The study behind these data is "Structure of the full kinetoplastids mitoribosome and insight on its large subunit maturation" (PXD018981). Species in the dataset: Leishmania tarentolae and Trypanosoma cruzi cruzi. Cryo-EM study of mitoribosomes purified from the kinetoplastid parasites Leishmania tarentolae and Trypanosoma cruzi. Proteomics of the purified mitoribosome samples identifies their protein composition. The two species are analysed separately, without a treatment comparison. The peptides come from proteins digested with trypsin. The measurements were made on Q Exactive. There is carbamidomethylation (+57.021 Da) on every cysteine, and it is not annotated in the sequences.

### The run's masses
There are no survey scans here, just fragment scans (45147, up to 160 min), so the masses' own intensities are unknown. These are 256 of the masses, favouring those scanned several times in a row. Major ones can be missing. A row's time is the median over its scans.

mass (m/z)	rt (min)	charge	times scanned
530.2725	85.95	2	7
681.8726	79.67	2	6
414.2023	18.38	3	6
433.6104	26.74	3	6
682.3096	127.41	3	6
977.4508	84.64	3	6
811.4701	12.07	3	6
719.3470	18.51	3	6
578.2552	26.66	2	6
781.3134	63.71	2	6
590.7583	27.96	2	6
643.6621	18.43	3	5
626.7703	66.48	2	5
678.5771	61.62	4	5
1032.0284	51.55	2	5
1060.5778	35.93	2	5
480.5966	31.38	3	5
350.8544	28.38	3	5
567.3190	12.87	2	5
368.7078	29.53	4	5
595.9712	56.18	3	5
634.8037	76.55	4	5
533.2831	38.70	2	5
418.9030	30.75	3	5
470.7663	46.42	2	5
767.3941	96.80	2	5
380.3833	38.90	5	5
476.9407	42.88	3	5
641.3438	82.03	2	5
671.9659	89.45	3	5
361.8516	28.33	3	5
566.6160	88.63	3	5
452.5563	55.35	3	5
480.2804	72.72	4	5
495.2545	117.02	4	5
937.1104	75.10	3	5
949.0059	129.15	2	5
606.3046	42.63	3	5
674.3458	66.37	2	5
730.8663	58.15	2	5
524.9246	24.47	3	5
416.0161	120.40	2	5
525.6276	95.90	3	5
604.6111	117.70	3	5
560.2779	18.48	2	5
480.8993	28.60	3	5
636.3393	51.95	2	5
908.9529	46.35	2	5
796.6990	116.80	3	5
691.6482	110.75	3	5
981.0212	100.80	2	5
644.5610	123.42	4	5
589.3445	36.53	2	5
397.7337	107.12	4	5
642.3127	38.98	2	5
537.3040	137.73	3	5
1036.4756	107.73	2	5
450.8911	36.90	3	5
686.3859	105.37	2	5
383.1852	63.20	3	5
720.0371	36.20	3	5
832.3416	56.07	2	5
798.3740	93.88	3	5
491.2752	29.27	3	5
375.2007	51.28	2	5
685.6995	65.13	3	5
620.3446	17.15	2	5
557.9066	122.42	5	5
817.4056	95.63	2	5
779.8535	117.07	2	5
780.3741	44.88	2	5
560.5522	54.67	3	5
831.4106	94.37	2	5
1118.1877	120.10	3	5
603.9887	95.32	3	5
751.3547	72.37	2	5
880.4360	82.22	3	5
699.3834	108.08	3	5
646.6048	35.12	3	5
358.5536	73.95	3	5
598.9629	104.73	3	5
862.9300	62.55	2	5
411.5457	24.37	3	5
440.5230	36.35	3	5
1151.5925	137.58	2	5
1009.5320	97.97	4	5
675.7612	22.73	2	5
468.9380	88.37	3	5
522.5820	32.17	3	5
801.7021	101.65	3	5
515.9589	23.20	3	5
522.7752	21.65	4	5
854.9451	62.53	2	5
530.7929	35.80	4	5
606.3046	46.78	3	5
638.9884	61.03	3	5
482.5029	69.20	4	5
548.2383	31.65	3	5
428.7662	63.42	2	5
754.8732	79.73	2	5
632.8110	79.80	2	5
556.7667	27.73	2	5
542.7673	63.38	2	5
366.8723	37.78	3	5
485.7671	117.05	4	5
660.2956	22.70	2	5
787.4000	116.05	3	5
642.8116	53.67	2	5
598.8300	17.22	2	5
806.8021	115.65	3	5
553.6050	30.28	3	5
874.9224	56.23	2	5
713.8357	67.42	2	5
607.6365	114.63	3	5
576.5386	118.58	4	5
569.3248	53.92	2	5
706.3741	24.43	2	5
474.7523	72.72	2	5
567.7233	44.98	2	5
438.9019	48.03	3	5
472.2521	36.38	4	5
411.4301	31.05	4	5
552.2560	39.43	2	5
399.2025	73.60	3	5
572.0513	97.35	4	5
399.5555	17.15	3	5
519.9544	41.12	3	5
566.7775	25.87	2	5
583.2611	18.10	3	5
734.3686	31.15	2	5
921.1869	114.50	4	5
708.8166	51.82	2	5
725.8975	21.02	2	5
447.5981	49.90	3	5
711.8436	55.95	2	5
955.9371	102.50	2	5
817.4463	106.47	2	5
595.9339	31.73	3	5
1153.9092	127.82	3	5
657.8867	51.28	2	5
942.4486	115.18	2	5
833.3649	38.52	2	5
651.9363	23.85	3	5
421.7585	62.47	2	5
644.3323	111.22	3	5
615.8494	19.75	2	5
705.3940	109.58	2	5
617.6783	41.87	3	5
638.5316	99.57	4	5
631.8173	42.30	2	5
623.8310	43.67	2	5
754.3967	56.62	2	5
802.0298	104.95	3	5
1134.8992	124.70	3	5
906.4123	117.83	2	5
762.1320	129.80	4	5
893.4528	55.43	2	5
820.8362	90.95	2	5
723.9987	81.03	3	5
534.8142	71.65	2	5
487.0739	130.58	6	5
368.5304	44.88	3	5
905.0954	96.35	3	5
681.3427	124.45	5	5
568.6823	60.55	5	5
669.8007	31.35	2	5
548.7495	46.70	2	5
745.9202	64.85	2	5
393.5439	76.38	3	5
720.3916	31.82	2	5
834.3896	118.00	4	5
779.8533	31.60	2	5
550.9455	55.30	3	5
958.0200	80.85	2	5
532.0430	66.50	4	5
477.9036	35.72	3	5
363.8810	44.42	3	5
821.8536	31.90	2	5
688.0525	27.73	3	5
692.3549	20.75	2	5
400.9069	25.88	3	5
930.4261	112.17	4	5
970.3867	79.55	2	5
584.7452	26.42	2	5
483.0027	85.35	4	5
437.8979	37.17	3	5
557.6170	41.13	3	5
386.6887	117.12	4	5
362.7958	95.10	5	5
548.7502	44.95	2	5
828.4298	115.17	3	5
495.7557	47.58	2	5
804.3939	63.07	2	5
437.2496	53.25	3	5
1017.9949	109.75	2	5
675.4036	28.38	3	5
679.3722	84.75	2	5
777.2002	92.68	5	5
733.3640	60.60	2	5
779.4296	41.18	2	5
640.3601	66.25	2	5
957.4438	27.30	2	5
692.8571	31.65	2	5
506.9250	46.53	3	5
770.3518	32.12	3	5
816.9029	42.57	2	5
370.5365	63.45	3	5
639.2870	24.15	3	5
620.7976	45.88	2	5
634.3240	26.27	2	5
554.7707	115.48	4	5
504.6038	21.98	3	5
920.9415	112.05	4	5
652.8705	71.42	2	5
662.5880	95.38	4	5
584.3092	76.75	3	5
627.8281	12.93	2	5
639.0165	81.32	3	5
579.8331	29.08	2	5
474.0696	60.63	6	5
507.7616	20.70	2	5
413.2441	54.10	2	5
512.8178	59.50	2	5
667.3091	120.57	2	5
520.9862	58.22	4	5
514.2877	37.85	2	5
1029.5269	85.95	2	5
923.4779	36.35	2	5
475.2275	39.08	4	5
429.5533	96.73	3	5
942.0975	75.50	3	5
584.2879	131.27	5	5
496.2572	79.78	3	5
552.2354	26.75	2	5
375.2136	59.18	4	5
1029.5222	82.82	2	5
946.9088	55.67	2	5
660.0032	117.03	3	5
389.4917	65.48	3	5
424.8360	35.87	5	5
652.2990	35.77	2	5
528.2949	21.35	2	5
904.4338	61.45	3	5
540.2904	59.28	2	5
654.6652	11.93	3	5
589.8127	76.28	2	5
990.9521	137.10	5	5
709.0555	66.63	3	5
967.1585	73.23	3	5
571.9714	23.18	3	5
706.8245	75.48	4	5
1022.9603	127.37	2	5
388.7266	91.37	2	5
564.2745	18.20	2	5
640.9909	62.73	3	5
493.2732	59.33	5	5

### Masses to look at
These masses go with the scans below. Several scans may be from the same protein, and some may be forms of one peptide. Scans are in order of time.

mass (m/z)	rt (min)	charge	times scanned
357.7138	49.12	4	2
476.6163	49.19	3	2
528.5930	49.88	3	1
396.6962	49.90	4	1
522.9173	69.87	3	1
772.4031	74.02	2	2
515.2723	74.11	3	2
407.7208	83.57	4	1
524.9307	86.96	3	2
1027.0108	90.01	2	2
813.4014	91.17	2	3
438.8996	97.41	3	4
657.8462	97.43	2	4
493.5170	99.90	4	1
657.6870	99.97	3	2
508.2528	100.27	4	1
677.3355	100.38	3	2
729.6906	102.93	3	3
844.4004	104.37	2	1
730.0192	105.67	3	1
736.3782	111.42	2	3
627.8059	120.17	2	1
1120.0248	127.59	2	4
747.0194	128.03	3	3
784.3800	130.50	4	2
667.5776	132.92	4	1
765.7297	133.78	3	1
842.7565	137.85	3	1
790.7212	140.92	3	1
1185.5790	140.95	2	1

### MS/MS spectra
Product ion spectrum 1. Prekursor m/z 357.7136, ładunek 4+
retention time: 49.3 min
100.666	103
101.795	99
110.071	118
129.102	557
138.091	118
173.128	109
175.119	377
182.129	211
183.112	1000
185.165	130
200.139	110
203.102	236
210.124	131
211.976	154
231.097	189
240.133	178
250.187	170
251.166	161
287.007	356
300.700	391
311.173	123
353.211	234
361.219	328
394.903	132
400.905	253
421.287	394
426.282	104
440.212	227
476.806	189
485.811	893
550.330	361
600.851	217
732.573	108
Matches:
- QVTEEKLVAVRR [99%]
Source protein: LysM domain-containing protein (Tc00.1047053507941.10, Q4DEM5, Trypanosoma cruzi)
Identified fragments: 485.81: y8++, 421.29: y7++, 300.70: y5++, 175.12: y1+, 550.33: y9++, 400.91: y10+++, 203.10: internal TE-CO, 353.21: p-H2O++++, 440.21: b4-H2O+, 600.85: y10++, 476.81: y8-H2O++, 231.10: internal TE, 251.17: y4++, 210.12: b2-H2O+, 311.17: b3-H2O+, 200.14: a2+, 426.28: internal VAVR

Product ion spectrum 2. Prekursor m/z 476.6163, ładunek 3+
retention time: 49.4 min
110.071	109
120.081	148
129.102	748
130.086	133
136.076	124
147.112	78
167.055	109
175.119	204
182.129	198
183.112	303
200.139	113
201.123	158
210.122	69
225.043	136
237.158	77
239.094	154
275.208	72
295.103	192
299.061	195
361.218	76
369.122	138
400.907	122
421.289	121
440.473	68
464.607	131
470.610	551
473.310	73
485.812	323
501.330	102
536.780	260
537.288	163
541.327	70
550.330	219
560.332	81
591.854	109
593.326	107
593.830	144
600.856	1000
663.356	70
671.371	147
Same neutral mass as scan 1, at another charge and at about the same time. Recurring here: scan 1's y1+, y7++, y8++, y9++, y10++ and y10+++.
Matches:
- QVTEEKLVAVRR [99%]
Source protein: LysM domain-containing protein (Tc00.1047053507941.10, Q4DEM5, Trypanosoma cruzi)
Identified fragments: 600.86: y10++, 470.61: p-H2O+++, 485.81: y8++, 550.33: y9++, 175.12: y1+, 400.91: y10+++, 421.29: y7++, 200.14: a2+, 591.85: y10-H2O++, 501.33: y4+, 541.33: y9-H2O++, 210.12: b2-H2O+

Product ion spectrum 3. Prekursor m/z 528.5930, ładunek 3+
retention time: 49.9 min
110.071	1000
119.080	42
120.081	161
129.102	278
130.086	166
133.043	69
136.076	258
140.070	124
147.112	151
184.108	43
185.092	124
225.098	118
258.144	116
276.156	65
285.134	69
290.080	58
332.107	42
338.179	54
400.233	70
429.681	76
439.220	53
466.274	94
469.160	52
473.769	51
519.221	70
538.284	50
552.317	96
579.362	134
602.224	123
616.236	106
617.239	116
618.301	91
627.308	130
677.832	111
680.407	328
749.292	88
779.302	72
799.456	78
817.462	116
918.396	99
Matches:
- QTTCEFHTIYRK [99%]
Source protein: LysM domain-containing protein (Tc00.1047053507941.10, Q4DEM5, Trypanosoma cruzi)
Identified fragments: 110.07: imm. H, 680.41: y5+, 129.10: y1-H2O+, 136.08: imm. Y, 130.09: y1-NH3+, 120.08: imm. F, 147.11: y1+, 579.36: y4+, 627.31: y9++, 602.22: b5-H2O+, 817.46: y6+, 677.83: y10++, 466.27: y3+, 618.30: y9-H2O++, 749.29: b6-H2O+, 799.46: y6-H2O+, 400.23: y6-H2O++, 133.04: imm. C(cam), 285.13: internal FH, 290.08: internal CE, 473.77: y7-H2O++, 538.28: y8-H2O++

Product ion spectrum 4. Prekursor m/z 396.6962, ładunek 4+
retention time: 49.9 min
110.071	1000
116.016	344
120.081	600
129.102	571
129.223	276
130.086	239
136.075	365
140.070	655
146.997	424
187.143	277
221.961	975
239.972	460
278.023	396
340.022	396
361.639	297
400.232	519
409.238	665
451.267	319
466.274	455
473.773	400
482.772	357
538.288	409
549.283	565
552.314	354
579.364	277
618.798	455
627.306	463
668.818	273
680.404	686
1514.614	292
The same neutral mass as scan 3, at another charge and at about the same time. Recurring here: scan 3's y3+, y4+, y5+ and y9++.
Matches:
- QTTCEFHTIYRK [99%]
Source protein: LysM domain-containing protein (Tc00.1047053507941.10, Q4DEM5, Trypanosoma cruzi)
Identified fragments: 110.07: imm. H, 680.40: y5+, 409.24: y6++, 120.08: imm. F, 129.10: y1-H2O+, 400.23: y6-H2O++, 627.31: y9++, 466.27: y3+, 618.80: y9-NH3++, 538.29: y8-H2O++, 473.77: y7-H2O++, 136.08: imm. Y, 482.77: y7++, 579.36: y4+, 668.82: y10-H2O++, 130.09: y1-NH3+

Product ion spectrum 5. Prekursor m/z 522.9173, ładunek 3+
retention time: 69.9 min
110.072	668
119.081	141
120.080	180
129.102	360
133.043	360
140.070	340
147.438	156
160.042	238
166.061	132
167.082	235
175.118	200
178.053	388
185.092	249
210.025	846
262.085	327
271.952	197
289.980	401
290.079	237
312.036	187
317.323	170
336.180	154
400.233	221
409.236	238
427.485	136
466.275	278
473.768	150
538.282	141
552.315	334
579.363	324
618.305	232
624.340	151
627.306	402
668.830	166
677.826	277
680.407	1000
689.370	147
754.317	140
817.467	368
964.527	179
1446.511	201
Relative to scan 4, this peptide measures about 17.03 Da lighter. Recurring here: that scan's y3+, y4+, y5+, y6++ and y9++.
Matches:
- (pyro)-QTTCEFHTIYRK [99%]
Source protein: LysM domain-containing protein (Tc00.1047053507941.10, Q4DEM5, Trypanosoma cruzi)
Identified fragments: 680.41: y5+, 110.07: imm. H, 627.31: y9++, 817.47: y6+, 129.10: y1-H2O+, 133.04: imm. C(cam), 262.09: internal TC, 579.36: y4+, 466.28: y3+, 677.83: y10++, 185.09: a2+, 409.24: y6++, 290.08: internal CE, 618.31: y9-H2O++, 400.23: y6-H2O++, 120.08: imm. F, 964.53: y7+, 668.83: y10-H2O++, 473.77: y7-H2O++, 538.28: y8-H2O++

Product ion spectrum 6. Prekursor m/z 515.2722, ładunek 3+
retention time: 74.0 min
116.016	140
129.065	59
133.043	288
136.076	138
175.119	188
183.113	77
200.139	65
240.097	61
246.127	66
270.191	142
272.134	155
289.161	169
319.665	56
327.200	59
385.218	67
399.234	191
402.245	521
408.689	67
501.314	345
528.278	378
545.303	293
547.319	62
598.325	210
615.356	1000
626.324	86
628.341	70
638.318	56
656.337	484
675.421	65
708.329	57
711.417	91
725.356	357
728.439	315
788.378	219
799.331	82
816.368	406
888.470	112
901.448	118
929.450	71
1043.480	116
Matches:
- RLEEQCLNVINR [99%]
Source protein: LysM domain-containing protein (Tc00.1047053507941.10, Q4DEM5, Trypanosoma cruzi)
Identified fragments: 615.36: y5+, 402.25: y3+, 656.34: b5+, 816.37: b6+, 528.28: b4+, 501.31: y4+, 728.44: y6+, 133.04: imm. C(cam), 598.33: y5-NH3+, 399.23: b3+, 175.12: y1+, 289.16: y2+, 272.13: y2-NH3+, 270.19: b2+, 901.45: a7+, 1043.48: b8+, 888.47: y7+, 711.42: y6-NH3+, 799.33: b6-NH3+, 929.45: b7+, 628.34: a5+, 385.22: y3-NH3+, 408.69: b6++, 327.20: internal LNV, 319.67: b5-H2O++, 638.32: b5-H2O+

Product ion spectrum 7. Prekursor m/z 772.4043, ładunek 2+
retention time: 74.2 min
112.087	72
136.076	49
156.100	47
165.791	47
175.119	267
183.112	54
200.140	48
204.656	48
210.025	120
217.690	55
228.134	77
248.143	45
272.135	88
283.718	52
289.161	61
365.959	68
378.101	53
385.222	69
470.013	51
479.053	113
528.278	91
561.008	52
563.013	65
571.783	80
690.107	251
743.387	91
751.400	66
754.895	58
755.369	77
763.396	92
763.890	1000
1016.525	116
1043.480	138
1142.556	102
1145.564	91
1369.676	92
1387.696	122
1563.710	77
The same neutral mass as scan 6, in a different charge state and at about the same time. The peaks in common include scan 6's b4+, b8+, y1+ and y2+.
Matches:
- RLEEQCLNVINR [99%]
Source protein: LysM domain-containing protein (Tc00.1047053507941.10, Q4DEM5, Trypanosoma cruzi)
Identified fragments: 763.89: p-NH3++, 175.12: y1+, 1043.48: b8+, 1387.70: y11+, 1016.53: y8+, 1142.56: b9+, 1369.68: b11+, 763.40: p-H2O++, 1145.56: y9+, 528.28: b4+, 272.14: y2-NH3+, 571.78: b9++, 228.13: internal LN, 112.09: imm. R-NH3, 385.22: y3-NH3+, 289.16: y2+, 200.14: internal LN-CO

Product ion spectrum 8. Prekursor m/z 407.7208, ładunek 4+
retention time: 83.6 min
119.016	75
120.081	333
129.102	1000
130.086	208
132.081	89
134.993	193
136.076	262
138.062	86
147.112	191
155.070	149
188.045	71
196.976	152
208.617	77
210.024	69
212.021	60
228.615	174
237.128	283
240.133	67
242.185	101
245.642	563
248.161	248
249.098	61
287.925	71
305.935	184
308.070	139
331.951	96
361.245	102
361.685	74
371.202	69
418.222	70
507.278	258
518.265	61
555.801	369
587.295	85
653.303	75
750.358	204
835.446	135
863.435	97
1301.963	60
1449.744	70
Matches:
- GQKGFPFRDAYLTK [90%]
Source protein: LysM domain-containing protein (Tc00.1047053507941.10, Q4DEM5, Trypanosoma cruzi)
Identified fragments: 129.10: y1-H2O+, 555.80: y9++, 120.08: imm. F, 136.08: imm. Y, 507.28: y8++, 248.16: y2+, 130.09: y1-NH3+, 750.36: internal PFRDAY, 147.11: y1+, 361.25: y3+, 587.30: internal PFRDA, 371.20: b4+, 518.27: b5+

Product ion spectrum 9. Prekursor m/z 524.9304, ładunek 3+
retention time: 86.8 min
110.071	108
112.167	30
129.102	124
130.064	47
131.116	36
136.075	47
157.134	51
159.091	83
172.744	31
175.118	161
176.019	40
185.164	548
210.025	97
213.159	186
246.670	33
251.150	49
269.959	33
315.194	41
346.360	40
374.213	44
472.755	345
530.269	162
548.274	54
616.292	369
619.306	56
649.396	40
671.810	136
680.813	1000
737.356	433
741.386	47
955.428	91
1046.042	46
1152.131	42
Matches:
- VLEGDDWERVAQR [99%]
Source protein: LysM domain-containing protein (Tc00.1047053507941.10, Q4DEM5, Trypanosoma cruzi)
Identified fragments: 680.81: y11++, 185.16: a2+, 737.36: y12++, 616.29: y10++, 472.76: y7++, 213.16: b2+, 530.27: y8++, 175.12: y1+, 671.81: y11-H2O++, 159.09: imm. W, 374.21: y3+, 315.19: y5++

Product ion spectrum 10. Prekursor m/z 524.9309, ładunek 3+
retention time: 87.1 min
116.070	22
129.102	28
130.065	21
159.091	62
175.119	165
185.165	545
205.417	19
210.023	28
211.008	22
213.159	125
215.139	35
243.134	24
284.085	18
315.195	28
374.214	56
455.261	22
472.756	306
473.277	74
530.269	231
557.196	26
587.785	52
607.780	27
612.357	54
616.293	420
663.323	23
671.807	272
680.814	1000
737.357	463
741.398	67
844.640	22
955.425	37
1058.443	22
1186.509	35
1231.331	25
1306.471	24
Same precursor as scan 9 and at about the same time. Recurring here: scan 9's y1+, y3+, y5++, y7++, y8++, y10++, y11++ and y12++.
Matches:
- VLEGDDWERVAQR [99%]
Source protein: LysM domain-containing protein (Tc00.1047053507941.10, Q4DEM5, Trypanosoma cruzi)
Identified fragments: 680.81: y11++, 185.17: a2+, 737.36: y12++, 616.29: y10++, 472.76: y7++, 671.81: y11-H2O++, 530.27: y8++, 175.12: y1+, 213.16: b2+, 473.28: y4+, 741.40: y6-NH3+, 159.09: imm. W, 374.21: y3+, 612.36: y5-NH3+, 587.79: y9++, 215.14: internal LE-CO, 315.20: y5++, 607.78: y10-NH3++, 243.13: internal LE

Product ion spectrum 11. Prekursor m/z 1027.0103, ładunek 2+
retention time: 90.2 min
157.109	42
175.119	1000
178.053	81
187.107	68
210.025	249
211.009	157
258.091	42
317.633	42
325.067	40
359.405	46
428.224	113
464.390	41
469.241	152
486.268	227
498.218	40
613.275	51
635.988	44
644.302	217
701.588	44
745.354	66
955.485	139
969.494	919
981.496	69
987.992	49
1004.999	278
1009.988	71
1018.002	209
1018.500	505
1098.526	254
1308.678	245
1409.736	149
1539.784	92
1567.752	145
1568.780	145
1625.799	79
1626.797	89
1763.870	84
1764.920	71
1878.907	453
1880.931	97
Matches:
- DVGRSETPLPCAGNIPVDR [90%]
Source protein: LysM domain-containing protein (Tc00.1047053507941.10, Q4DEM5, Trypanosoma cruzi)
Identified fragments: 175.12: y1+, 969.49: y18++, 1018.50: p-NH3++, 1878.91: b18+, 1098.53: y10+, 1308.68: y12+, 486.27: y4+, 644.30: b6+, 1018.00: p-H2O++, 469.24: y4-NH3+, 1409.74: y13+, 1567.75: b15+, 955.49: b9+, 428.22: b4+, 1626.80: y15+ isotope, 1763.87: b17+, 1625.80: y15+, 187.11: a2+, 745.35: b7+, 613.28: internal PCAGNI, 258.09: internal PC, 157.11: y1-H2O+

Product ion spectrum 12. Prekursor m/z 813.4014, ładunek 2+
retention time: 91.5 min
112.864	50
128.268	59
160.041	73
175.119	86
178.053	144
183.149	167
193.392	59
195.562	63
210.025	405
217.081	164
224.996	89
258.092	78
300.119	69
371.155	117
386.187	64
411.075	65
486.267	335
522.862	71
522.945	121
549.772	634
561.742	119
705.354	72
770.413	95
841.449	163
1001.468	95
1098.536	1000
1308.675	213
Relative to scan 11, the neutral mass is about 427.22 Da lighter. The peaks in common include scan 11's y1+, y4+, y10+ and y12+. Moved by the same mass: scan 11's b6+ to 217.08 (b2+ here).
Matches:
- SETPLPCAGNIPVDR [99%]
Source protein: LysM domain-containing protein (Tc00.1047053507941.10, Q4DEM5, Trypanosoma cruzi)
Identified fragments: 1098.54: y10+, 549.77: y10++, 486.27: y4+, 1308.68: y12+, 217.08: b2+, 841.45: y8+, 1001.47: y9+, 770.41: y7+, 175.12: y1+, 258.09: internal PC, 705.35: y13++, 300.12: b3-H2O+

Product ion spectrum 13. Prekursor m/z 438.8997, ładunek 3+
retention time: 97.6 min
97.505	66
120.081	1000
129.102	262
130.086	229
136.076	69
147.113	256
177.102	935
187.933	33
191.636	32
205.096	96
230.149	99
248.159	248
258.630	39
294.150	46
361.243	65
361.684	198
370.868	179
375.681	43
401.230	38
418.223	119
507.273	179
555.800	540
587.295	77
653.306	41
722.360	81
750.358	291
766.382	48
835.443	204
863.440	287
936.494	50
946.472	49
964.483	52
Relative to scan 8, this peptide measures about 313.18 Da lighter. Shared peaks include scan 8's y1+, y2+, y3+, y8++ and y9++.
Matches:
- GFPFRDAYLTK [99%]
Source protein: LysM domain-containing protein (Tc00.1047053507941.10, Q4DEM5, Trypanosoma cruzi)
Identified fragments: 120.08: imm. F, 177.10: a2+, 555.80: y9++, 750.36: internal PFRDAY, 129.10: y1-H2O+, 147.11: y1+, 248.16: y2+, 130.09: y1-NH3+, 507.27: y8++, 370.87: y9+++, 230.15: y2-H2O+, 205.10: b2+, 587.30: internal PFRDA, 136.08: imm. Y, 361.24: y3+, 401.23: internal PFR

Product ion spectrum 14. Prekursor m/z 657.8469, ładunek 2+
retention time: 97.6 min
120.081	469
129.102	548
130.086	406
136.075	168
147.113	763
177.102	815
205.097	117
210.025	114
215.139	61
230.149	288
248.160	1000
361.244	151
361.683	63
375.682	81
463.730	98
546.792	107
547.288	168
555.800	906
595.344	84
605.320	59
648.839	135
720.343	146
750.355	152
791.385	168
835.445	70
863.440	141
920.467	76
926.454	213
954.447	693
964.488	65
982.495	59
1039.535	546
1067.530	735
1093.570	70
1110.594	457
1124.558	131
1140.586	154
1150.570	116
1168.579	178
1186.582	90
The same neutral mass as scan 13, in a different charge state and at about the same time. The peaks in common include scan 13's b2+, y1+, y2+, y3+ and y9++.
Matches:
- GFPFRDAYLTK [99%]
Source protein: LysM domain-containing protein (Tc00.1047053507941.10, Q4DEM5, Trypanosoma cruzi)
Identified fragments: 248.16: y2+, 555.80: y9++, 177.10: a2+, 147.11: y1+, 1067.53: b9+, 954.45: b8+, 129.10: y1-H2O+, 1039.54: a9+, 120.08: imm. F, 1110.59: y9+, 130.09: y1-NH3+, 230.15: y2-H2O+, 926.45: a8+, 1168.58: b10+, 791.39: b7+, 136.08: imm. Y, 547.29: y9-NH3++, 1140.59: a10+, 750.36: internal PFRDAY, 361.24: y3+, 720.34: b6+, 648.84: p-H2O++, 205.10: b2+, 1150.57: b10-H2O+, 546.79: y9-H2O++, 595.34: y5+, 1093.57: y9-NH3+, 215.14: internal LT, 605.32: b5+

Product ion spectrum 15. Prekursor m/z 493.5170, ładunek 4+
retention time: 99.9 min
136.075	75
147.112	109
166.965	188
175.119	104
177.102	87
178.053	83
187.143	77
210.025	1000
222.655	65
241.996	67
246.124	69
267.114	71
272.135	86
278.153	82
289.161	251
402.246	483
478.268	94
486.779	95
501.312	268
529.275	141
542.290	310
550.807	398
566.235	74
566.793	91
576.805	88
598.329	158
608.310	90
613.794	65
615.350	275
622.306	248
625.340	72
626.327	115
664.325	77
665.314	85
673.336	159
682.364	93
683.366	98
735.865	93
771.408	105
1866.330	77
Against scan 6, this peptide measures about 427.24 Da heavier. The peaks in common include scan 6's y1+, y2+, y3+, y4+ and y5+. Moved by the same mass, divided by the ion's charge: scan 6's b6++ to 622.31 (b10++ here).
Matches:
- ADLKRLEEQCLNVINR [99%]
Source protein: LysM domain-containing protein (Tc00.1047053507941.10, Q4DEM5, Trypanosoma cruzi)
Identified fragments: 402.25: y3+, 542.29: b9++, 615.35: y5+, 501.31: y4+, 289.16: y2+, 622.31: b10++, 598.33: y5-NH3+, 175.12: y1+, 478.27: b8++, 735.87: b12++, 272.14: y2-NH3+, 613.79: b10-NH3++

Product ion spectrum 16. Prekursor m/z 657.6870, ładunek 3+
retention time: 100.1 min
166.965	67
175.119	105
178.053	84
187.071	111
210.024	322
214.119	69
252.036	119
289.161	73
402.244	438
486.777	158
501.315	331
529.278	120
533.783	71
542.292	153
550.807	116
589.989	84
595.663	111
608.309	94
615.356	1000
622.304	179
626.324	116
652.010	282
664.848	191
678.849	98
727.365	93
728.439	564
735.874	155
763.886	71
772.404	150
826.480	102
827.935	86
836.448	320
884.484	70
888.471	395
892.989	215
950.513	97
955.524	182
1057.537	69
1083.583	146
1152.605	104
Same neutral mass as scan 15, in a different charge state and at about the same time. The peaks in common include that scan's b9++, b10++, b12++, y1+, y2+, y3+, y4+ and y5+.
Matches:
- ADLKRLEEQCLNVINR [99%]
Source protein: LysM domain-containing protein (Tc00.1047053507941.10, Q4DEM5, Trypanosoma cruzi)
Identified fragments: 615.36: y5+, 728.44: y6+, 402.24: y3+, 888.47: y7+, 501.32: y4+, 836.45: y13++, 652.01: p-NH3+++, 892.99: y14++, 955.52: b8+, 622.30: b10++, 735.87: b12++, 542.29: b9++, 772.40: y12++, 1083.58: b9+, 595.66: y14+++, 187.07: b2+, 175.12: y1+, 826.48: b7+, 678.85: b11++, 950.51: y15++, 727.37: b12-NH3++, 827.94: y13-NH3++, 289.16: y2+, 533.78: b9-NH3++, 763.89: y12-NH3++, 884.48: y14-NH3++, 214.12: internal NV

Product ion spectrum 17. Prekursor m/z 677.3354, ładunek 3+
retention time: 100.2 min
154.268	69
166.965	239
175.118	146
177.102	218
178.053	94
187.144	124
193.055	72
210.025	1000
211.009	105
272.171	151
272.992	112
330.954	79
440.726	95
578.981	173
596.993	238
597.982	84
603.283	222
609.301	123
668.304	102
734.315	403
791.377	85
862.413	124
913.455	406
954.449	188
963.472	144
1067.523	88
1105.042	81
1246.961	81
Against scan 14, the neutral mass is about 715.31 Da heavier. The peaks in common include that scan's b7+, b8+ and b9+. Moved by the same mass, divided by the ion's charge: scan 14's y1+ to 862.41 (y7+ here), y2+ to 963.47 (y8+ here), y9++ to 913.46 (y15++ here).
Matches:
- GFPFRDAYLTKMNEANR [99%]
Source protein: LysM domain-containing protein (Tc00.1047053507941.10, Q4DEM5, Trypanosoma cruzi)
Identified fragments: 913.46: y15++, 734.32: y6+, 603.28: y5+, 177.10: a2+, 954.45: b8+, 175.12: y1+, 963.47: y8+, 862.41: y7+, 609.30: y15+++, 1067.52: b9+, 791.38: b7+

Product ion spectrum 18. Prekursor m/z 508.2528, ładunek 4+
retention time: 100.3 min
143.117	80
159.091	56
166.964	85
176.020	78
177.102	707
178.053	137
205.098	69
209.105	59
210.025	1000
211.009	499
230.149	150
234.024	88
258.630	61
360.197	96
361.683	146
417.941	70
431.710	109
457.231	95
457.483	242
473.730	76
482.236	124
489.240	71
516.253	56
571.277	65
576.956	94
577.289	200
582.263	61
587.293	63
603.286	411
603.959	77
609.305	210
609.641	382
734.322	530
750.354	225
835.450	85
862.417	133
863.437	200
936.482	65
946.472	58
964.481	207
The same neutral mass as scan 17, in a different charge state and at about the same time. Recurring here: scan 17's y5+, y6+, y7+ and y15+++.
Matches:
- GFPFRDAYLTKMNEANR [99%]
Source protein: LysM domain-containing protein (Tc00.1047053507941.10, Q4DEM5, Trypanosoma cruzi)
Identified fragments: 177.10: a2+, 734.32: y6+, 603.29: y5+, 609.64: y15+++ isotope, 750.35: internal PFRDAY, 609.31: y15+++, 862.42: y7+, 482.24: y8++, 431.71: y7++, 360.20: y3+, 457.23: y15++++, 576.96: y14+++, 473.73: y8-NH3++, 489.24: y4+, 205.10: b2+, 587.29: internal PFRDA, 516.25: internal PFRD

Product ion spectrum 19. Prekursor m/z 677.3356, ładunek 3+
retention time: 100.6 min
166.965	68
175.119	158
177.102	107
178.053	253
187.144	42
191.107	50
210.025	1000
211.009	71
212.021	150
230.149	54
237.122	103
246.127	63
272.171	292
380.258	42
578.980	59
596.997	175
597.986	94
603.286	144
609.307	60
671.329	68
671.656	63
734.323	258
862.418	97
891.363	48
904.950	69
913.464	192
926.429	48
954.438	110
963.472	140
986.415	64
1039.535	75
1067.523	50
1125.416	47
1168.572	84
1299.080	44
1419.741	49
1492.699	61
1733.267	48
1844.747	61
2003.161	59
The same precursor as scan 17 and at about the same time. The peaks in common include scan 17's b9+, y1+, y5+, y6+, y7+, y8+, y15++ and y15+++.
Matches:
- GFPFRDAYLTKMNEANR [90%]
Source protein: LysM domain-containing protein (Tc00.1047053507941.10, Q4DEM5, Trypanosoma cruzi)
Identified fragments: 734.32: y6+, 913.46: y15++, 175.12: y1+, 603.29: y5+, 963.47: y8+, 954.44: b8+, 177.10: a2+, 862.42: y7+, 1168.57: b10+, 1039.54: a9+, 904.95: y15-NH3++, 671.33: p-H2O+++, 671.66: p-NH3+++, 609.31: y15+++, 1067.52: b9+

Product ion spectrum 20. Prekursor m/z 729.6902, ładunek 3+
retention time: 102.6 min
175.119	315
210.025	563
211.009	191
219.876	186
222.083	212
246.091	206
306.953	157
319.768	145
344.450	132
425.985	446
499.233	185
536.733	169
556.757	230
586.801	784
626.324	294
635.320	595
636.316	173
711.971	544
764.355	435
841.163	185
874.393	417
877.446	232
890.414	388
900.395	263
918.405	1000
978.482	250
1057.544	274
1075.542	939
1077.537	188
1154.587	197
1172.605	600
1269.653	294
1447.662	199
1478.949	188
Matches:
- MNEANRTTPPPTLETIMDR [99%]
Source protein: LysM domain-containing protein (Tc00.1047053507941.10, Q4DEM5, Trypanosoma cruzi)
Identified fragments: 918.41: b8+, 1075.54: y9+, 586.80: y10++, 1172.61: y10+, 635.32: y5+, 764.36: y6+, 890.41: a8+, 175.12: y1+, 1269.65: y11+, 626.32: y11-H2O++, 1057.54: y9-H2O+, 900.40: b8-H2O+, 978.48: y8+, 877.45: y7+, 556.76: b10++, 246.09: b2+, 1154.59: y10-H2O+, 499.23: b9-H2O++

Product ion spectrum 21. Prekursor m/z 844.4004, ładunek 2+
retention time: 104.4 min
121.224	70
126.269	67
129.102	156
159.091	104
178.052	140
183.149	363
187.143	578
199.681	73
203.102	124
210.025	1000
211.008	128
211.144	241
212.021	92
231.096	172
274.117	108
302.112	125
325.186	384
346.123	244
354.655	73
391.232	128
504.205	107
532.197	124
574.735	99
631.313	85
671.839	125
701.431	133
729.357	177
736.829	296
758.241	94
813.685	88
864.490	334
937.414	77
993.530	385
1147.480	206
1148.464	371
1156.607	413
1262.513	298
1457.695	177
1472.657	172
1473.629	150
Matches:
- TEDWYEYEVAKVR [99%]
Source protein: LysM domain-containing protein (Tc00.1047053507941.10, Q4DEM5, Trypanosoma cruzi)
Identified fragments: 993.53: y8+, 864.49: y7+, 346.12: b3+, 729.36: y11++, 1457.70: y11+, 231.10: b2+, 701.43: y6+, 671.84: y10++, 203.10: a2+, 532.20: b4+, 504.21: a4+, 159.09: imm. W

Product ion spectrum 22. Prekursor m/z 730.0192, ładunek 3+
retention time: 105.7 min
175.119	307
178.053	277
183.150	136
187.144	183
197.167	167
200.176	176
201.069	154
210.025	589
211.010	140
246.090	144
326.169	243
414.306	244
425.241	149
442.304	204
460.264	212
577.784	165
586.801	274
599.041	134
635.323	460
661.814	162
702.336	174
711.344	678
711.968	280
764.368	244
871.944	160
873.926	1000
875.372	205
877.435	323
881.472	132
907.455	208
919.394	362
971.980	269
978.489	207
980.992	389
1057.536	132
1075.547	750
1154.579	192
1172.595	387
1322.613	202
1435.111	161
Compared with scan 20, the neutral mass is about 0.99 Da heavier. Recurring here: that scan's y1+, y5+, y6+, y7+, y8+, y9+, y10+ and y10++. Moved by the same mass: that scan's b8+ to 919.39.
Matches:
- MNEAN(deam)RTTPPPTLETIMDR [95%]
Source protein: LysM domain-containing protein (Tc00.1047053507941.10, Q4DEM5, Trypanosoma cruzi)
Identified fragments: 1075.55: y9+, 635.32: y5+, 1172.60: y10+, 919.39: b8+, 877.44: y7+, 175.12: y1+, 586.80: y10++, 971.98: y17++, 764.37: y6+, 907.46: y16++, 978.49: y8+, 1154.58: y10-H2O+, 871.94: y15++, 246.09: b2+, 1057.54: y9-H2O+

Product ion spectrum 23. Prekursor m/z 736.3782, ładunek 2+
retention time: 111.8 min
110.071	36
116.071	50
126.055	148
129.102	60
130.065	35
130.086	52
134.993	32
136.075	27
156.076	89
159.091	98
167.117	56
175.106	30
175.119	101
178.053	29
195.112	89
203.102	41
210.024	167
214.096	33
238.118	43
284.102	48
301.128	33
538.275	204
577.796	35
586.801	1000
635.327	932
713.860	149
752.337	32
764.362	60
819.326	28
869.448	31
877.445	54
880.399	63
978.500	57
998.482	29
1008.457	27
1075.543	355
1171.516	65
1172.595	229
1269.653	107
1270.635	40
Compared with scan 20, the neutral mass is about 715.31 Da lighter. Recurring here: that scan's y5+, y6+, y7+, y8+, y9+, y10+, y10++ and y11+. Moved by the same mass: that scan's b8+ to 203.10 (b2+ here).
Matches:
- TTPPPTLETIMDR [99%]
Source protein: LysM domain-containing protein (Tc00.1047053507941.10, Q4DEM5, Trypanosoma cruzi)
Identified fragments: 586.80: y10++, 635.33: y5+, 1075.54: y9+, 1172.60: y10+, 538.28: y9++, 1269.65: y11+, 175.12: y1+, 195.11: internal PP, 764.36: y6+, 978.50: y8+, 167.12: internal PP-CO, 877.45: y7+, 203.10: b2+, 577.80: y10-H2O++, 175.11: a2+

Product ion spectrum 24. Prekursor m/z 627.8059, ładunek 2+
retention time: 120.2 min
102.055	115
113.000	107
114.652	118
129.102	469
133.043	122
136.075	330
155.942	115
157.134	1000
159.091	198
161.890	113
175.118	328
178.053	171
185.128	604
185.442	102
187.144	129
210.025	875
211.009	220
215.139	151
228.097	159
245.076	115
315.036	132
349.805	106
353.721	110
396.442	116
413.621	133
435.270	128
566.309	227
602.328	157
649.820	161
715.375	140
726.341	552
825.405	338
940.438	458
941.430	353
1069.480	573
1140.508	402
Matches:
- LAEDVCMFLR selected as M+1 [99%]
Source protein: LysM domain-containing protein (Tc00.1047053507941.10, Q4DEM5, Trypanosoma cruzi)
Identified fragments: 157.13: a2+, 185.13: b2+, 1069.48: y8+, 726.34: y5+, 940.44: y7+, 1140.51: y9+, 825.41: y6+, 175.12: y1+, 566.31: y4+, 435.27: y3+, 133.04: imm. C(cam), 245.08: internal ED, 102.06: imm. E

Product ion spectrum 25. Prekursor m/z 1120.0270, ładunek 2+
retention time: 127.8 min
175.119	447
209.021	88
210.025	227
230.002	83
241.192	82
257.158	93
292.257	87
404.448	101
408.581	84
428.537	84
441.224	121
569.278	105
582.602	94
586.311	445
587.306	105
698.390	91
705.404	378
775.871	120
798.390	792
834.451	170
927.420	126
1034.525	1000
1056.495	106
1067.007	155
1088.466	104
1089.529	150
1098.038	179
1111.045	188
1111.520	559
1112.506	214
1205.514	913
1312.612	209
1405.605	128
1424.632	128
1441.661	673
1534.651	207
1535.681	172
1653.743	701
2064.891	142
Matches:
- AGPFGRPDEYDAEEVANFVR [90%]
Source protein: LysM domain-containing protein (Tc00.1047053507941.10, Q4DEM5, Trypanosoma cruzi)
Identified fragments: 1034.53: y9+, 1205.51: b11+, 798.39: b8+, 1653.74: y14+, 1441.66: y12+, 1111.52: p-NH3++, 175.12: y1+, 586.31: b6+, 705.40: y6+, 1312.61: y11+, 1534.65: b14+, 834.45: y7+, 1405.61: b13+, 1424.63: y12-NH3+, 927.42: b9+, 569.28: b6-NH3+, 257.16: y2-NH3+

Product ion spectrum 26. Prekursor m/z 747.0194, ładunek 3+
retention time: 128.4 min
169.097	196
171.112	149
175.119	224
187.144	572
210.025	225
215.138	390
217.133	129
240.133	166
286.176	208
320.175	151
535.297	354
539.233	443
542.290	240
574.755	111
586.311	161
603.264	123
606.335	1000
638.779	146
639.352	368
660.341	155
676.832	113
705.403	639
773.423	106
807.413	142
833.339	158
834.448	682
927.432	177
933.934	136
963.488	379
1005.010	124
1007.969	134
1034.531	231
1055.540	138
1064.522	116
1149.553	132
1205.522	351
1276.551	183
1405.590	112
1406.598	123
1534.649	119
Same neutral mass as scan 25, in a different charge state. Shared peaks include scan 25's b9+, b11+, b13+, b14+, y1+, y6+, y7+ and y9+.
Matches:
- AGPFGRPDEYDAEEVANFVR [99%]
Source protein: LysM domain-containing protein (Tc00.1047053507941.10, Q4DEM5, Trypanosoma cruzi)
Identified fragments: 606.34: y5+, 834.45: y7+, 705.40: y6+, 963.49: y8+, 535.30: y4+, 1205.52: b11+, 1034.53: y9+, 175.12: y1+, 1276.55: b12+, 927.43: b9+, 586.31: b6+, 171.11: internal VA, 638.78: b12++, 933.93: y16++, 1149.55: y10+, 603.26: b11++, 1406.60: b13+ isotope, 1534.65: b14+, 1405.59: b13+

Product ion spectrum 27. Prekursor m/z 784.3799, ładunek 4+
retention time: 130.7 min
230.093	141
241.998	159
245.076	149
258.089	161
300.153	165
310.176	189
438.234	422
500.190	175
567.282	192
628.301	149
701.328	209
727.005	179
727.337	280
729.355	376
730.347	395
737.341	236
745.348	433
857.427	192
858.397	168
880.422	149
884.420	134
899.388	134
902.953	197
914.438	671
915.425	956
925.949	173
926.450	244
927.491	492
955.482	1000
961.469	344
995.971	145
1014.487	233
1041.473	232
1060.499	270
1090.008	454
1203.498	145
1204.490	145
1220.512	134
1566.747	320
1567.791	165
Matches:
- DVGRSETPLPCAGNIPVDRSQFPFCWK selected as M+1 [90%]
Source protein: LysM domain-containing protein (Tc00.1047053507941.10, Q4DEM5, Trypanosoma cruzi)
Identified fragments: 955.48: b9+, 927.49: a9+, 1090.01: y18++, 745.35: b7+, 961.47: y16++, 1566.75: y12+, 727.34: b7-H2O+, 926.45: y15++ isotope, 737.34: y5+, 1041.47: y17++, 727.01: y18+++, 500.19: internal PCAGN, 925.95: y15++, 628.30: y9++, 884.42: y6+

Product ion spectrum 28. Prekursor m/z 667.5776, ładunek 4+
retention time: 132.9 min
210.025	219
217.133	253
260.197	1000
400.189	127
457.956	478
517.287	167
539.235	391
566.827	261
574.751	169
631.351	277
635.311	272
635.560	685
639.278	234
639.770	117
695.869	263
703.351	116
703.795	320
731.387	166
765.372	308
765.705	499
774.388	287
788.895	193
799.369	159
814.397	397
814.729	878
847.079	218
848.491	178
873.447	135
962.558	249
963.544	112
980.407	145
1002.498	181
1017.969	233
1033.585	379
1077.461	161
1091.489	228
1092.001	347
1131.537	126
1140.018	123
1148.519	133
Matches:
- AGPFGRPDEYDAEEVANFVRADLK selected as M+1 [90%]
Source protein: LysM domain-containing protein (Tc00.1047053507941.10, Q4DEM5, Trypanosoma cruzi)
Identified fragments: 260.20: y2+, 814.73: y21+++ isotope, 635.56: y22++++ isotope, 765.71: y20+++ isotope, 814.40: y21+++, 1033.59: y9+, 765.37: y20+++, 631.35: y11++, 635.31: y22++++, 695.87: y12++, 566.83: y10++, 962.56: y8+, 788.90: y14++, 848.49: y7+, 517.29: y9++, 731.39: y13++

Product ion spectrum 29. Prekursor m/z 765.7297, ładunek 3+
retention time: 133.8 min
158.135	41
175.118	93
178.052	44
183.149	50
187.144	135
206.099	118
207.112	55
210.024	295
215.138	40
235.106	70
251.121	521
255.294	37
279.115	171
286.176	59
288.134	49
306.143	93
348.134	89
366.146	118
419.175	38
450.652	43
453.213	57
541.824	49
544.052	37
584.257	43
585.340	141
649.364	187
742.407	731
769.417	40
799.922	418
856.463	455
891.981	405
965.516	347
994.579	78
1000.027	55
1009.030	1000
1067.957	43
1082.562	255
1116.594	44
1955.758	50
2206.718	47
Matches:
- MFSFALDWQSAPVNRLSVAR [99%]
Source protein: LysM domain-containing protein (Tc00.1047053507941.10, Q4DEM5, Trypanosoma cruzi)
Identified fragments: 1009.03: y18++, 742.41: y13++, 251.12: a2+, 856.46: y15++, 799.92: y14++, 891.98: y16++, 965.52: y17++, 1082.56: y19++, 649.36: y12++, 279.12: b2+, 585.34: y11++, 366.15: b3+, 306.14: internal SFA, 175.12: y1+, 348.13: b3-H2O+, 994.58: y9-NH3+, 235.11: internal FS, 453.21: internal FSFA, 1000.03: y18-H2O++, 207.11: internal FS-CO, 288.13: internal SFA-H2O, 541.82: y10++, 584.26: b5+

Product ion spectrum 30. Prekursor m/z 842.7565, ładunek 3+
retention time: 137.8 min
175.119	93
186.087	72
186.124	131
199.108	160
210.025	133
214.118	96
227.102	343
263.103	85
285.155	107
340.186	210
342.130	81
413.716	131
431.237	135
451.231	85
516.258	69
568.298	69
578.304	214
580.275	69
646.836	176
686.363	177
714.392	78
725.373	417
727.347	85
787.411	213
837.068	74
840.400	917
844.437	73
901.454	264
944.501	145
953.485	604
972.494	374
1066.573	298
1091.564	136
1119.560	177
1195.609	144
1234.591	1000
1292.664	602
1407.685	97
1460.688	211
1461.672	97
Matches:
- RVMEGLTGGAFDPELIDFFNAAR [99%]
Source protein: LysM domain-containing protein (Tc00.1047053507941.10, Q4DEM5, Trypanosoma cruzi)
Identified fragments: 1234.59: b12+, 840.40: y7+, 953.49: y8+, 1292.66: y11+, 725.37: y6+, 972.49: b10+, 227.10: internal PE, 1066.57: y9+, 901.45: b9+, 578.30: y5+, 787.41: b7+, 1460.69: b14+, 340.19: internal PEL, 686.36: b6+, 1119.56: b11+, 646.84: y11++, 199.11: internal PE-CO, 944.50: a10+, 1195.61: y10+, 1091.56: a11+, 431.24: y4+, 413.72: b8-H2O++, 1407.69: y12+, 175.12: y1+, 451.23: b9++, 263.10: internal FD, 342.13: internal DPE, 837.07: p-NH3+++, 844.44: b8+, 186.09: internal NA, 568.30: internal PELID, 516.26: b4+

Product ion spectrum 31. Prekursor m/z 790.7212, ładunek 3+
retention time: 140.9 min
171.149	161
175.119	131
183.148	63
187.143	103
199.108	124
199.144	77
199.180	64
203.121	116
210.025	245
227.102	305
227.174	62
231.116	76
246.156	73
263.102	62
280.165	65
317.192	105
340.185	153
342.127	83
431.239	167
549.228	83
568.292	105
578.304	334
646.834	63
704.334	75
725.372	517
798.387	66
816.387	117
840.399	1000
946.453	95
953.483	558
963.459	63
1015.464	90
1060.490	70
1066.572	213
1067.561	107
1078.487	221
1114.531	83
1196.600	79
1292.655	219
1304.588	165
Relative to scan 30, the neutral mass is about 156.11 Da lighter. Recurring here: scan 30's y4+, y5+, y6+, y7+, y8+, y9+, y11+ and y11++. Shifted by that mass: scan 30's b10+ to 816.39 (b9+ here), b11+ to 963.46 (b10+ here), b12+ to 1078.49 (b11+ here), b14+ to 1304.59 (b13+ here).
Matches:
- VMEGLTGGAFDPELIDFFNAAR [99%]
Source protein: LysM domain-containing protein (Tc00.1047053507941.10, Q4DEM5, Trypanosoma cruzi)
Identified fragments: 840.40: y7+, 953.48: y8+, 725.37: y6+, 578.30: y5+, 227.10: internal PE, 1078.49: b11+, 1292.66: y11+, 1066.57: y9+, 431.24: y4+, 1304.59: b13+, 340.19: internal PEL, 175.12: y1+, 199.11: internal PE-CO, 816.39: b9+, 203.12: a2+, 317.19: y3+, 342.13: internal DPE, 231.12: b2+, 246.16: y2+, 798.39: b9-H2O+, 199.18: internal LI-CO, 963.46: b10+, 646.83: y11++, 263.10: internal FD, 227.17: internal LI

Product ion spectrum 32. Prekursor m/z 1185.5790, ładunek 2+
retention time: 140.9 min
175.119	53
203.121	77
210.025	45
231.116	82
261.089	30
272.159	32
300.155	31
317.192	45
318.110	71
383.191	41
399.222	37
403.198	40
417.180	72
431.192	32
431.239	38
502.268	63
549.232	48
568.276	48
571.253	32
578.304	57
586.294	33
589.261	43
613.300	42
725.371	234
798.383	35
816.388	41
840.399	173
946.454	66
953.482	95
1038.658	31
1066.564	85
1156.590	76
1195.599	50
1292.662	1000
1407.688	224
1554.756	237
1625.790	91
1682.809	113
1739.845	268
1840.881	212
The same neutral mass as scan 31, in a different charge state and at about the same time. Recurring here: that scan's y3+, y4+, y5+, y6+, y7+, y8+, y9+ and y11+.
Matches:
- VMEGLTGGAFDPELIDFFNAAR [99%]
Source protein: LysM domain-containing protein (Tc00.1047053507941.10, Q4DEM5, Trypanosoma cruzi)
Identified fragments: 1292.66: y11+, 1739.85: y16+, 1554.76: y13+, 725.37: y6+, 1407.69: y12+, 1840.88: y17+, 840.40: y7+, 1682.81: y15+, 953.48: y8+, 1625.79: y14+, 1066.56: y9+, 231.12: b2+, 203.12: a2+, 417.18: b4+, 318.11: internal MEG, 578.30: y5+, 175.12: y1+, 1195.60: y10+, 317.19: y3+, 613.30: b6-H2O+, 816.39: b9+, 431.24: y4+, 798.38: b9-H2O+, 431.19: internal MEGL, 272.16: internal GLT, 300.16: internal EGL, 261.09: internal ME

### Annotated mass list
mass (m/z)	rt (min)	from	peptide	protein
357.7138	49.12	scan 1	QVTEEKLVAVRR	LysM domain-containing protein (Q4DEM5)
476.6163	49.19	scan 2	QVTEEKLVAVRR	LysM domain-containing protein (Q4DEM5)
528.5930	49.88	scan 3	QTTCEFHTIYRK	LysM domain-containing protein (Q4DEM5)
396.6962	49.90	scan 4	QTTCEFHTIYRK	LysM domain-containing protein (Q4DEM5)
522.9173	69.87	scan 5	(pyro)-QTTCEFHTIYRK	LysM domain-containing protein (Q4DEM5)
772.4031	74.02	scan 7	RLEEQCLNVINR	LysM domain-containing protein (Q4DEM5)
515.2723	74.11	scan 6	RLEEQCLNVINR	LysM domain-containing protein (Q4DEM5)
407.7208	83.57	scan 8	GQKGFPFRDAYLTK	LysM domain-containing protein (Q4DEM5)
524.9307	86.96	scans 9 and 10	VLEGDDWERVAQR	LysM domain-containing protein (Q4DEM5)
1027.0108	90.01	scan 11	DVGRSETPLPCAGNIPVDR	LysM domain-containing protein (Q4DEM5)
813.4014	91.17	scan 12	SETPLPCAGNIPVDR	LysM domain-containing protein (Q4DEM5)
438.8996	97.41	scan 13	GFPFRDAYLTK	LysM domain-containing protein (Q4DEM5)
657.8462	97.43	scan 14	GFPFRDAYLTK	LysM domain-containing protein (Q4DEM5)
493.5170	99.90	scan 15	ADLKRLEEQCLNVINR	LysM domain-containing protein (Q4DEM5)
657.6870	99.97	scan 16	ADLKRLEEQCLNVINR	LysM domain-containing protein (Q4DEM5)
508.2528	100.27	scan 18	GFPFRDAYLTKMNEANR	LysM domain-containing protein (Q4DEM5)
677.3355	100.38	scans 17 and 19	GFPFRDAYLTKMNEANR	LysM domain-containing protein (Q4DEM5)
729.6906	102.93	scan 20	MNEANRTTPPPTLETIMDR	LysM domain-containing protein (Q4DEM5)
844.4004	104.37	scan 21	TEDWYEYEVAKVR	LysM domain-containing protein (Q4DEM5)
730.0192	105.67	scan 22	MNEAN(deam)RTTPPPTLETIMDR	LysM domain-containing protein (Q4DEM5)
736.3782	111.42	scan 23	TTPPPTLETIMDR	LysM domain-containing protein (Q4DEM5)
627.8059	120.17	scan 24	LAEDVCMFLR selected as M+1	LysM domain-containing protein (Q4DEM5)
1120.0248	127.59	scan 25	AGPFGRPDEYDAEEVANFVR	LysM domain-containing protein (Q4DEM5)
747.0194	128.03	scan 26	AGPFGRPDEYDAEEVANFVR	LysM domain-containing protein (Q4DEM5)
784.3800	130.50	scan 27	DVGRSETPLPCAGNIPVDRSQFPFCWK selected as M+1	LysM domain-containing protein (Q4DEM5)
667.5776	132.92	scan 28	AGPFGRPDEYDAEEVANFVRADLK selected as M+1	LysM domain-containing protein (Q4DEM5)
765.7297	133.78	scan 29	MFSFALDWQSAPVNRLSVAR	LysM domain-containing protein (Q4DEM5)
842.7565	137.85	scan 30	RVMEGLTGGAFDPELIDFFNAAR	LysM domain-containing protein (Q4DEM5)
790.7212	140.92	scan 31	VMEGLTGGAFDPELIDFFNAAR	LysM domain-containing protein (Q4DEM5)
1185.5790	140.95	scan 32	VMEGLTGGAFDPELIDFFNAAR	LysM domain-containing protein (Q4DEM5)

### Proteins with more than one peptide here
- Scans 1, 2, 3, 4, 5, 6, 7, 8, 9, 10, 11, 12, 13, 14, 15, 16, 17, 18, 19, 20, 21, 22, 23, 24, 25, 26, 27, 28, 29, 30, 31 and 32: 20 peptides of LysM domain-containing protein (Tc00.1047053507941.10, Q4DEM5, Trypanosoma cruzi). These scans cover residues 132-164, 184-223, 259-268, 273-342, 428-439 and 465-497 of its 818 residues.